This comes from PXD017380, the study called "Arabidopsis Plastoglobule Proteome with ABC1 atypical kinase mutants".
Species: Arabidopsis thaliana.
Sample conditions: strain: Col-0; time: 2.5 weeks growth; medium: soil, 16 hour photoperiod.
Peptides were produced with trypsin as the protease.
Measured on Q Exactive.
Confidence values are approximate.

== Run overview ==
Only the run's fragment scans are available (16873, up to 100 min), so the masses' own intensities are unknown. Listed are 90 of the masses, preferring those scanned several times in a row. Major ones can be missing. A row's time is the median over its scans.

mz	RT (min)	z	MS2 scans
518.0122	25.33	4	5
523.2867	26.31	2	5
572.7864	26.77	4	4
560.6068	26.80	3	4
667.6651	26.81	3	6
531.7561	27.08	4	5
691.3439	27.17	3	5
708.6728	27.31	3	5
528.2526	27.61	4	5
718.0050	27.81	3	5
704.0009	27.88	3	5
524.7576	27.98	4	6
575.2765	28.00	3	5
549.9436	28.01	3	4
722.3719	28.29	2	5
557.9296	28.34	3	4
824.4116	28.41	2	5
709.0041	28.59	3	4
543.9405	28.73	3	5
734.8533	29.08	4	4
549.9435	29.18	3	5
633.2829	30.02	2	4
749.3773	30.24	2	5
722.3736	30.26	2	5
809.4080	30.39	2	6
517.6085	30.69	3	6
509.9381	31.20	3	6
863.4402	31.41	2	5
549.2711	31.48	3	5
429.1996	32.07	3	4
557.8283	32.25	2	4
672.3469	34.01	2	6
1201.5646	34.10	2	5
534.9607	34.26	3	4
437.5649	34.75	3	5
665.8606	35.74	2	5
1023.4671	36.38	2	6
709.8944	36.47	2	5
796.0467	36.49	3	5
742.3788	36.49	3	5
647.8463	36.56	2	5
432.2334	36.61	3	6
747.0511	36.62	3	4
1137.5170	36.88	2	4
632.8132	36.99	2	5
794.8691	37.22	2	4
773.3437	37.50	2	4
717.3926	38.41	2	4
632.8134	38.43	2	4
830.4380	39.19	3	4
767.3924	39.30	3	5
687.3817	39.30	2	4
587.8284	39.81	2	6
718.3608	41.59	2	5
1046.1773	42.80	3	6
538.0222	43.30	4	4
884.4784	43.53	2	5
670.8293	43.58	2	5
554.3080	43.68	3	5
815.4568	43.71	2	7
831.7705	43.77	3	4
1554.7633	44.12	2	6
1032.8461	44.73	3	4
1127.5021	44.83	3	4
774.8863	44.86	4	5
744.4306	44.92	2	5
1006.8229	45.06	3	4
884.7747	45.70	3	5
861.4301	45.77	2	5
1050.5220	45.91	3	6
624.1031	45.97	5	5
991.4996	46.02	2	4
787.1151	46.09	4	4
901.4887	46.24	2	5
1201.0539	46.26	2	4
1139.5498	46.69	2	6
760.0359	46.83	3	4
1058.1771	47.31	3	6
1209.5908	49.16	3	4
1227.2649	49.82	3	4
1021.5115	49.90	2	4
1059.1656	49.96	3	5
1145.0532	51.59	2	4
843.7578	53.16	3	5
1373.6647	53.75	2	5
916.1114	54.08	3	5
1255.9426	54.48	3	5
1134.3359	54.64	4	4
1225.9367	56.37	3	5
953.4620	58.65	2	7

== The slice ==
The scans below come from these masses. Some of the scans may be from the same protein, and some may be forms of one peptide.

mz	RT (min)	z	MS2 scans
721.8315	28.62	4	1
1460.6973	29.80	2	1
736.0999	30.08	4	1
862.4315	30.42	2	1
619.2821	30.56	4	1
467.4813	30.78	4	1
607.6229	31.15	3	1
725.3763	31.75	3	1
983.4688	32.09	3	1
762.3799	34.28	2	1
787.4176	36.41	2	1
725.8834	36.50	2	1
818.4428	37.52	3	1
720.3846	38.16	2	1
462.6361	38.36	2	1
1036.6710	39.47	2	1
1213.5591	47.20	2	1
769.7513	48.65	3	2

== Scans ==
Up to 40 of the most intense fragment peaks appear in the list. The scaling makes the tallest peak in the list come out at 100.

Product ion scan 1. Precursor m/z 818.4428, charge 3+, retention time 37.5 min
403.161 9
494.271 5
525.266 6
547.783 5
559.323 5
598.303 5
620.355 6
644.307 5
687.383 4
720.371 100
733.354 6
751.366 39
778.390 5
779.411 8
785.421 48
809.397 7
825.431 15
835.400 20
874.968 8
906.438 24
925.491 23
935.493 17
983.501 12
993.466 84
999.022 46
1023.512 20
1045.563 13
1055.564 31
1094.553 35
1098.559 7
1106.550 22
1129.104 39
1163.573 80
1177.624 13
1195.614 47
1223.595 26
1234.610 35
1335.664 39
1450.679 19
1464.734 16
Hits:
#1 VPFLFTVK[Carbamidomethyl]QLEASGKPESFSGK | strong, 90%
Source protein: Oxygen-evolving enhancer protein 1-2, chloroplastic (PSBO2, Q9S841)
Assignments: 525.266 -> y5+, 751.366 -> y7+, 1023.512 -> y10+, 1094.553 -> y11+, 547.783 -> y11++, 1223.595 -> y12+, 1464.734 -> y14+, 825.431 -> y15++, 874.968 -> y16++, 925.491 -> y17++, 999.022 -> y18++, 1055.564 -> y19++, 1129.104 -> y20++, 1177.624 -> y21++, 785.421 -> y21+++, 559.323 -> b9++, 733.354 -> y7-H2O+, 687.383 -> b6-H2O+, 779.411 -> b14-NH3++

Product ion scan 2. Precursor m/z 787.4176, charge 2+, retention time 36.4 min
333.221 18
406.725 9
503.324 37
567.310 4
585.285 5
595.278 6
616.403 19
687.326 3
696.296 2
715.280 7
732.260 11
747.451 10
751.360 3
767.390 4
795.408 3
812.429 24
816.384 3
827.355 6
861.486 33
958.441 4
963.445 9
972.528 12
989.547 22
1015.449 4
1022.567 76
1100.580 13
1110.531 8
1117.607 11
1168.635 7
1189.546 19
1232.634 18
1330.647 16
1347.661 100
Hits:
#1 LIDDQQNMIGLVSK | very strong, 99%
Source protein: Translation initiation factor IF3-4, chloroplastic (IF3-4, Q94B52)
Assignments: 503.324 -> y5+, 616.403 -> y6+, 747.451 -> y7+, 861.486 -> y8+, 989.547 -> y9+, 1117.607 -> y10+, 1232.634 -> y11+, 1347.661 -> y12+, 585.285 -> b5+, 958.441 -> b8+, 972.528 -> y9-NH3+, 1100.580 -> y10-NH3+, 1330.647 -> y12-NH3+, 1110.531 -> b10-H2O+

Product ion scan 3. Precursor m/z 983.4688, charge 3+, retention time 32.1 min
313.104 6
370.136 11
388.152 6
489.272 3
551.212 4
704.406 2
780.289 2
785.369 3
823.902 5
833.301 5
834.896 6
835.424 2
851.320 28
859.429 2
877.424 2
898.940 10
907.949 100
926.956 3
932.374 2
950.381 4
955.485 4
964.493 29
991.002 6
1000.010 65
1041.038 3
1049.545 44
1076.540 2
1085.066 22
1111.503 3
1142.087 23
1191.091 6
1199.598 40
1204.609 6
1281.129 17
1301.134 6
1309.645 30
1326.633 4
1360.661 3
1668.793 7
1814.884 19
Hits:
#1 [Formyl]-GGSTGYDNAVALPAGGRGDEEELSKENVK | weak, 60%
#2 GGS[Formyl]TGYDNAVALPAGGRGDEEELSKENVK | very weak, 20%
#3 GGST[Formyl]GYDNAVALPAGGRGDEEELSKENVK | very weak, 10%
Source protein: Oxygen-evolving enhancer protein 1-2, chloroplastic (PSBO2, Q9S841)
Assignments for the leading candidate: 489.272 -> y4+, 704.406 -> y6+, 1204.609 -> y10+, 823.902 -> y15++, 859.429 -> y16++, 1814.884 -> y17+, 907.949 -> y17++, 964.493 -> y18++, 1000.010 -> y19++, 1049.545 -> y20++, 1085.066 -> y21++, 1142.087 -> y22++, 1199.598 -> y23++, 1281.129 -> y24++, 1309.645 -> y25++, 388.152 -> b5+, 551.212 -> b6+, 780.289 -> b8+, 851.320 -> b9+, 950.381 -> b10+, 898.940 -> y17-H2O++, 955.485 -> y18-H2O++, 991.002 -> y19-H2O++, 1041.038 -> y20-NH3++, 1076.540 -> y21-NH3++, 1191.091 -> y23-NH3++, 1301.134 -> y25-NH3++, 370.136 -> b5-H2O+, 833.301 -> b9-H2O+, 932.374 -> b10-H2O+

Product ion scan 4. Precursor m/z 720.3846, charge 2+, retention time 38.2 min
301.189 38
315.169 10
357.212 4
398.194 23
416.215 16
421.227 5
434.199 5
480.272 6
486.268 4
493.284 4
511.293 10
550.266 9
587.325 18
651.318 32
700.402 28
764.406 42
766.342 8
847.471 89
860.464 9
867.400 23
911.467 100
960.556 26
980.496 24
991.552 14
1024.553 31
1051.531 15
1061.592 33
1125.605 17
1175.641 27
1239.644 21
Hits:
#1 SINTLFLTEM[Oxidation]VR | very strong, 99%
Source protein: NADH dehydrogenase [ubiquinone] iron-sulfur protein 8-A, mitochondrial (At1g79010, Q42599)
Assignments: 421.227 -> y3+, 550.266 -> y4+, 651.318 -> y5+, 764.406 -> y6+, 911.467 -> y7+, 1024.553 -> y8+, 1125.605 -> y9+, 1239.644 -> y10+, 315.169 -> b3+, 416.215 -> b4+, 486.268 -> y4-CH4SO+, 700.402 -> y6-CH4SO+, 847.471 -> y7-CH4SO+, 960.556 -> y8-CH4SO+, 1175.641 -> y10-CH4SO+, 511.293 -> b5-H2O+

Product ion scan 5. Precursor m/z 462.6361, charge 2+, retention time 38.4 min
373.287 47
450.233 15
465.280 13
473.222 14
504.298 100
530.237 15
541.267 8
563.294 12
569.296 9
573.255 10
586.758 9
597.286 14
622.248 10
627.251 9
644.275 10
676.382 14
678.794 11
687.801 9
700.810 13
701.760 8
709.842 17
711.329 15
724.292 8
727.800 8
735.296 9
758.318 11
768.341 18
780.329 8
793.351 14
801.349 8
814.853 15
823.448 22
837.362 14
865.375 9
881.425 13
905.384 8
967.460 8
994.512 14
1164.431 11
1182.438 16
Hits: unassigned

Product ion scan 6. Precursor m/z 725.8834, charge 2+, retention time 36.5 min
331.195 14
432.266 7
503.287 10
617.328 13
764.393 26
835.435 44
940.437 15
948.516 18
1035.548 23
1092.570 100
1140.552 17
Hits:
#1 TSGIGSLAFNAGDIK | very strong, 99%
Source protein: Outer envelope pore protein 24B, chloroplastic (OEP24B, Q8H0Y1)
Assignments: 503.287 -> y5+, 617.328 -> y6+, 764.393 -> y7+, 835.435 -> y8+, 948.516 -> y9+, 1035.548 -> y10+, 1092.570 -> y11+

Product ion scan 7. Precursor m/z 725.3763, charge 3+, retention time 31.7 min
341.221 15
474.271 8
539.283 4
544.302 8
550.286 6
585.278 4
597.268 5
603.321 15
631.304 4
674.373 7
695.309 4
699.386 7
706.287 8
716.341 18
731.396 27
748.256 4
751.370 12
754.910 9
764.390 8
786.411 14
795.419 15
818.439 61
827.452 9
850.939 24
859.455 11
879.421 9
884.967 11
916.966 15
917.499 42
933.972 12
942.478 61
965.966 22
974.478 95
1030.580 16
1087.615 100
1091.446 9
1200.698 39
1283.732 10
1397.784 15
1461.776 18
Hits:
#1 LIDDQQNM[Oxidation]IGLVSKEEAVR | very strong, 99%
Source protein: Translation initiation factor IF3-4, chloroplastic (IF3-4, Q94B52)
Assignments: 474.271 -> y4+, 603.321 -> y5+, 731.396 -> y6+, 818.439 -> y7+, 917.499 -> y8+, 1030.580 -> y9+, 1087.615 -> y10+, 544.302 -> y10++, 1200.698 -> y11+, 674.373 -> y12++, 1461.776 -> y13+, 795.419 -> y14++, 859.455 -> y15++, 916.966 -> y16++, 974.478 -> y17++, 585.278 -> b5+, 786.411 -> b14++, 850.939 -> b15++, 1283.732 -> y12-CH4SO+, 1397.784 -> y13-CH4SO+, 827.452 -> y15-CH4SO++, 884.967 -> y16-CH4SO++, 942.478 -> y17-CH4SO++, 965.966 -> y17-NH3++

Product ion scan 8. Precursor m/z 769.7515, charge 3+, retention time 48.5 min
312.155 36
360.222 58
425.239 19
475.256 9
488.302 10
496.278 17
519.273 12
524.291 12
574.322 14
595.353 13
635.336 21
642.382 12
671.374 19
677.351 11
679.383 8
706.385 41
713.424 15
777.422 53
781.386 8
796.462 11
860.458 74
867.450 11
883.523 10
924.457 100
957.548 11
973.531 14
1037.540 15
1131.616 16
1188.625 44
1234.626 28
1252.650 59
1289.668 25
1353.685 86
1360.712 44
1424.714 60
Hits:
#1 VFLVDPVLATGGTIM[Oxidation]AAM[Oxidation]DLLK | very strong, 99%
Source protein: Uracil phosphoribosyltransferase, chloroplastic (UPP, Q9M336)
Assignments: 488.302 -> y4+, 635.336 -> y5+, 706.385 -> y6+, 777.422 -> y7+, 924.457 -> y8+, 1037.540 -> y9+, 519.273 -> y9++, 1252.650 -> y12+, 1353.685 -> y13+, 677.351 -> y13++, 1424.714 -> y14+, 867.450 -> y17++, 360.222 -> b3+, 574.322 -> b5+, 671.374 -> b6+, 883.523 -> b8+, 642.382 -> y6-CH4SO+, 713.424 -> y7-CH4SO+, 860.458 -> y8-CH4SO+, 1131.616 -> y11-CH4SO+, 1188.625 -> y12-CH4SO+, 1234.626 -> y12-H2O+, 1360.712 -> y14-CH4SO+, 312.155 -> internal VDP, 425.239 -> internal LVDP, 475.256 -> internal FLVD

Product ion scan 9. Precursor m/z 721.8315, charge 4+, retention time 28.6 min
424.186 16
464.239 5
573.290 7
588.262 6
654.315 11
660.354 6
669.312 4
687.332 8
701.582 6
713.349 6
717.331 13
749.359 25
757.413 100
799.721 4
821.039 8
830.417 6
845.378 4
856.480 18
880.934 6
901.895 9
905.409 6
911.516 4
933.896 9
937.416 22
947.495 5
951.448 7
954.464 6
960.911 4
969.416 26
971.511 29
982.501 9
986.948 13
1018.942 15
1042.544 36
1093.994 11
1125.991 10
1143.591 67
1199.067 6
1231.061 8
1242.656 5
Hits:
#1 HTGQPLDVVANNM[Oxidation]DRDHFM[Oxidation]TPEEAK | strong, 90%
Source protein: ATP-dependent Clp protease proteolytic subunit 2, mitochondrial (CLPP2, Q9FN42)
Assignments: 573.290 -> y5+, 933.896 -> y15++, 969.416 -> y16++, 1018.942 -> y17++, 1125.991 -> y19++, 1231.061 -> y21++, 821.039 -> y21+++, 424.186 -> b4+, 749.359 -> b7+, 947.495 -> b9+, 901.895 -> y15-CH4SO++, 937.416 -> y16-CH4SO++, 960.911 -> y16-NH3++, 986.948 -> y17-CH4SO++, 1093.994 -> y19-CH4SO++, 1199.067 -> y21-CH4SO++, 830.417 -> b8-H2O+, 717.331 -> prec-H2O++++

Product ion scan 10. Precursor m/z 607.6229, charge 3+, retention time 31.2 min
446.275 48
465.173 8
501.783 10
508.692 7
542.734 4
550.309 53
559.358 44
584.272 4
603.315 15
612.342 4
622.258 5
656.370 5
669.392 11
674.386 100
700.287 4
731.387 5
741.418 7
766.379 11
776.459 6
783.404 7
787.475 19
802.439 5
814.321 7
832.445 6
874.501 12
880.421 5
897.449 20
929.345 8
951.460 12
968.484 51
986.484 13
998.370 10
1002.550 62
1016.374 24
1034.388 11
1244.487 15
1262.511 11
Hits:
#1 QKESEDDDSLDISAIR | strong, 90%
Source protein: Translation initiation factor IF3-4, chloroplastic (IF3-4, Q94B52)
Assignments: 446.275 -> y4+, 559.358 -> y5+, 674.386 -> y6+, 787.475 -> y7+, 874.501 -> y8+, 1034.388 -> b9+, 1262.511 -> b11+, 656.370 -> y6-H2O+, 584.272 -> b5-H2O+, 700.287 -> b6-NH3+, 814.321 -> b7-H2O+, 929.345 -> b8-H2O+, 465.173 -> b8-H2O++, 1016.374 -> b9-H2O+, 508.692 -> b9-H2O++, 1244.487 -> b11-H2O+

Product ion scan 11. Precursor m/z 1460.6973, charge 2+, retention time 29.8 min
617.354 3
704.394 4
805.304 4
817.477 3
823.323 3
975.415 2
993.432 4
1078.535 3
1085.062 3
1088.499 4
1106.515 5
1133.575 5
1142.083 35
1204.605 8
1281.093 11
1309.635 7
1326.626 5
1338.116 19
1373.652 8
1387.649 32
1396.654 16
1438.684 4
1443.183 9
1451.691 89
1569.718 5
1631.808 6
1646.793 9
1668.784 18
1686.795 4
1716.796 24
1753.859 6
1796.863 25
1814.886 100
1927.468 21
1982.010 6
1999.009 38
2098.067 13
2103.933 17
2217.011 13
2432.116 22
Hits:
#1 GGSTGYDNAVALPAGGRGDEEELSKENVK | very strong, 99%
Source protein: Oxygen-evolving enhancer protein 1-2, chloroplastic (PSBO2, Q9S841)
Assignments: 704.394 -> y6+, 817.477 -> y7+, 1204.605 -> y10+, 1646.793 -> y15+, 1814.886 -> y17+, 1999.009 -> y19+, 2098.067 -> y20+, 1085.062 -> y21++, 1142.083 -> y22++, 1309.635 -> y25++, 823.323 -> b9+, 993.432 -> b11+, 1106.515 -> b12+, 1716.796 -> b19+, 2103.933 -> b22+, 2217.011 -> b23+, 2432.116 -> b25+, 1281.093 -> b26++, 1338.116 -> b27++, 1387.649 -> b28++, 1796.863 -> y17-H2O+, 1133.575 -> y22-NH3++, 805.304 -> b9-H2O+, 975.415 -> b11-H2O+, 1088.499 -> b12-H2O+, 1451.691 -> prec-H2O++

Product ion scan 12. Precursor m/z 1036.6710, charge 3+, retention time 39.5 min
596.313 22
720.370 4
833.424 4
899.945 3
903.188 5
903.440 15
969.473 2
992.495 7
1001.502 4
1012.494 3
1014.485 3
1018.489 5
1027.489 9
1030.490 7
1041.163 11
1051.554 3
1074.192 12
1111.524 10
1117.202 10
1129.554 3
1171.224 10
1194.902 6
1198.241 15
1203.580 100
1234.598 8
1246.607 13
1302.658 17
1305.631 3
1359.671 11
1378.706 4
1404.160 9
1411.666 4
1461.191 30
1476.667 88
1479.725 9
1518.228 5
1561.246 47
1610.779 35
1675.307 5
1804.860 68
Hits: unassigned

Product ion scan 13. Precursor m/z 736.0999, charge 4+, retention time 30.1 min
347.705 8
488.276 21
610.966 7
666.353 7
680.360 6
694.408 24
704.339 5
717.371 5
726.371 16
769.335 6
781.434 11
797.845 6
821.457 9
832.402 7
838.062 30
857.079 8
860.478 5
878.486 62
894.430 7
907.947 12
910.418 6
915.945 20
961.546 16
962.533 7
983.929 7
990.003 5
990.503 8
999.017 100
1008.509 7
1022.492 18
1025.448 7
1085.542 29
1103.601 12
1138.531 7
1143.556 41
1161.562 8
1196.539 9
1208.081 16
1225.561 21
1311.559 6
Hits: unidentified

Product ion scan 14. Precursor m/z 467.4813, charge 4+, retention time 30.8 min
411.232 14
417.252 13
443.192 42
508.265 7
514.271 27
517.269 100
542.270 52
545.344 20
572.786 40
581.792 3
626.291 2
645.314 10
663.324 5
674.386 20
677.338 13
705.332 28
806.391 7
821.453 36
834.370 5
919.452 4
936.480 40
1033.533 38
Hits:
#1 NRDGVYEPDFEKLER | very strong, 99%
Source protein: Chlorophyll a-b binding protein, chloroplastic (AN1_LOCUS1714, A0A654EA44)
Assignments: 417.252 -> y3+, 545.344 -> y4+, 674.386 -> y5+, 821.453 -> y6+, 411.232 -> y6++, 936.480 -> y7+, 1033.533 -> y8+, 517.269 -> y8++, 581.792 -> y9++, 663.324 -> y10++, 542.270 -> b5+, 705.332 -> b6+, 834.370 -> b7+, 919.452 -> y7-NH3+, 508.265 -> y8-H2O++, 572.786 -> y9-H2O++, 514.271 -> a5+, 677.338 -> a6+

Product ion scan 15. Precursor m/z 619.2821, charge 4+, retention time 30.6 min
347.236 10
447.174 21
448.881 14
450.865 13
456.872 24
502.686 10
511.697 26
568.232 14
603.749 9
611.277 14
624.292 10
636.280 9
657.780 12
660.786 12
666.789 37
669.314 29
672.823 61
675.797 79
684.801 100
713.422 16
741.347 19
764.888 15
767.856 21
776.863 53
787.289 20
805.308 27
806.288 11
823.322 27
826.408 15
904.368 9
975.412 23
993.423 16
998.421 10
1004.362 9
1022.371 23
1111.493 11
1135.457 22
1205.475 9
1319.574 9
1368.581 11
Hits:
#1 GGSTGYDNAVALPAGGRGDEEELSK, carrying an aluminium ion in place of three protons (+23.958 Da) at an undetermined site | weak, 40%
Source protein: Oxygen-evolving enhancer protein 1-2, chloroplastic (PSBO2, Q9S841), if the peptide is right
Assignments: 636.280 -> y12++, 1368.581 -> y13+, 684.801 -> y13++, 456.872 -> y13+++, 741.347 -> y14++, 776.863 -> y15++, 826.408 -> y16++, 823.322 -> b9+, 993.423 -> b11+, 675.797 -> y13-H2O++, 767.856 -> y15-H2O++, 805.308 -> b9-H2O+, 806.288 -> b9-NH3+, 904.368 -> b10-H2O+, 975.412 -> b11-H2O+

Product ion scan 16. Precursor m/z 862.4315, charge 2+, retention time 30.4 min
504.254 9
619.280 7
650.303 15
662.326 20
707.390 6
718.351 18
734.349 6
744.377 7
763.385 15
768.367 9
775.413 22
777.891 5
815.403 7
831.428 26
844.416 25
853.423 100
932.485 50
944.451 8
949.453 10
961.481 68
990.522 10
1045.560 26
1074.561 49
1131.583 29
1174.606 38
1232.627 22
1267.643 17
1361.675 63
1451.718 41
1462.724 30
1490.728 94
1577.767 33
Hits:
#1 RFQTEIGELGTEESK | very strong, 99%
Source protein: Translation initiation factor IF3-4, chloroplastic (IF3-4, Q94B52)
Assignments: 650.303 -> y6+, 763.385 -> y7+, 949.453 -> y9+, 662.326 -> b5+, 775.413 -> b6+, 961.481 -> b8+, 1074.561 -> b9+, 1131.583 -> b10+, 1232.627 -> b11+, 1361.675 -> b12+, 1490.728 -> b13+, 1577.767 -> b14+, 815.403 -> b7-NH3+, 944.451 -> b8-NH3+, 1462.724 -> a13+, 853.423 -> prec-H2O++

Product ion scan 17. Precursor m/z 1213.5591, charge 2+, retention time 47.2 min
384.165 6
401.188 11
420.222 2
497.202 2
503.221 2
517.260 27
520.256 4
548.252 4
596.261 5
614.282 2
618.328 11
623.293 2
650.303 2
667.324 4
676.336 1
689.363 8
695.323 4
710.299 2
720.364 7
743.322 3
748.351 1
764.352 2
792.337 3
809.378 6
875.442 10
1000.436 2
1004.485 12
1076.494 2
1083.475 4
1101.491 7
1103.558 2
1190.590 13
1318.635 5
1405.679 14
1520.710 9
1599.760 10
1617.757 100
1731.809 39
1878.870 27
Hits:
#1 WVDFFNPDSQSVEWATPWSK | very strong, 99%
Source protein: Chlorophyll a-b binding protein, chloroplastic (AN1_LOCUS1714, A0A654EA44)
Assignments: 420.222 -> y3+, 618.328 -> y5+, 689.363 -> y6+, 875.442 -> y7+, 1004.485 -> y8+, 1103.558 -> y9+, 1190.590 -> y10+, 1318.635 -> y11+, 1405.679 -> y12+, 1520.710 -> y13+, 1617.757 -> y14+, 809.378 -> y14++, 1731.809 -> y15+, 1878.870 -> y16+, 401.188 -> b3+, 548.252 -> b4+, 695.323 -> b5+, 1599.760 -> y14-H2O+, 792.337 -> b6-NH3+, 520.256 -> a4+, 667.324 -> a5+, 614.282 -> internal PDSQSV

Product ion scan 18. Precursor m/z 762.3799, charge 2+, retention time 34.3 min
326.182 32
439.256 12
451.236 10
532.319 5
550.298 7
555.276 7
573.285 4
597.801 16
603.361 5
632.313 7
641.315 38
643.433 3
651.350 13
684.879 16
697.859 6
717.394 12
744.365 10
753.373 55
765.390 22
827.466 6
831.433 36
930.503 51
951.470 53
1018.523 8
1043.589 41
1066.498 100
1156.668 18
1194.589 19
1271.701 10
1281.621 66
Hits:
#1 EISKDWNTVFER | very strong, 99%
Source protein: NADH dehydrogenase [ubiquinone] iron-sulfur protein 8-A, mitochondrial (At1g79010, Q42599)
Assignments: 451.236 -> y3+, 550.298 -> y4+, 651.350 -> y5+, 765.390 -> y6+, 951.470 -> y7+, 1066.498 -> y8+, 1194.589 -> y9+, 597.801 -> y9++, 1281.621 -> y10+, 641.315 -> y10++, 697.859 -> y11++, 573.285 -> b5+, 632.313 -> y10-H2O++, 555.276 -> b5-H2O+, 753.373 -> prec-H2O++

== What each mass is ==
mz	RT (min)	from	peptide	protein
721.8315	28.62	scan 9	HTGQPLDVVANNM[Oxidation]DRDHFM[Oxidation]TPEEAK	CLPP2
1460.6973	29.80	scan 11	GGSTGYDNAVALPAGGRGDEEELSKENVK	PSBO2
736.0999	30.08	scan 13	not assigned	-
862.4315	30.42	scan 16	RFQTEIGELGTEESK	IF3-4
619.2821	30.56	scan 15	GGSTGYDNAVALPAGGRGDEEELSK, carrying an aluminium ion in place of three protons (+23.958 Da) at an undetermined site (only a guess)	PSBO2, if the peptide is right
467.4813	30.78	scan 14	NRDGVYEPDFEKLER	Chlorophyll a-b binding protein, chloroplastic (A0A654EA44)
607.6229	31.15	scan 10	QKESEDDDSLDISAIR	IF3-4
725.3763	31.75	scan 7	LIDDQQNM[Oxidation]IGLVSKEEAVR	IF3-4
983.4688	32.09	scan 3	[Formyl]-GGSTGYDNAVALPAGGRGDEEELSKENVK (site uncertain)	PSBO2
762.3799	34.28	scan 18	EISKDWNTVFER	At1g79010
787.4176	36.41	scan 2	LIDDQQNMIGLVSK	IF3-4
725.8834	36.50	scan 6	TSGIGSLAFNAGDIK	OEP24B
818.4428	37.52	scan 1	VPFLFTVK[Carbamidomethyl]QLEASGKPESFSGK	PSBO2
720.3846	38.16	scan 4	SINTLFLTEM[Oxidation]VR	At1g79010
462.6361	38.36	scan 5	not assigned	-
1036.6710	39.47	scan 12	not assigned	-
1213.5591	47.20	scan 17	WVDFFNPDSQSVEWATPWSK	Chlorophyll a-b binding protein, chloroplastic (A0A654EA44)
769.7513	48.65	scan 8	VFLVDPVLATGGTIM[Oxidation]AAM[Oxidation]DLLK	UPP

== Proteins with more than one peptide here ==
- Scans 1, 3 and 11: 2 peptides of Oxygen-evolving enhancer protein 1-2, chloroplastic (PSBO2, Q9S841). These scans cover residues 208-229 and 247-275 of its 331 residues. Scan 15 may belong here too.
- Scans 2, 7, 10 and 16: 4 peptides of Translation initiation factor IF3-4, chloroplastic (IF3-4, Q94B52). These scans cover residues 77-92, 98-116 and 219-233 of its 281 residues.
- Scans 4 and 18: 2 peptides of NADH dehydrogenase [ubiquinone] iron-sulfur protein 8-A, mitochondrial (At1g79010, Q42599). These scans cover residues 55-78 of its 222 residues.
- Scans 14 and 17: 2 peptides of Chlorophyll a-b binding protein, chloroplastic (AN1_LOCUS1714, A0A654EA44). These scans cover residues 161-180 and 209-223 of its 258 residues.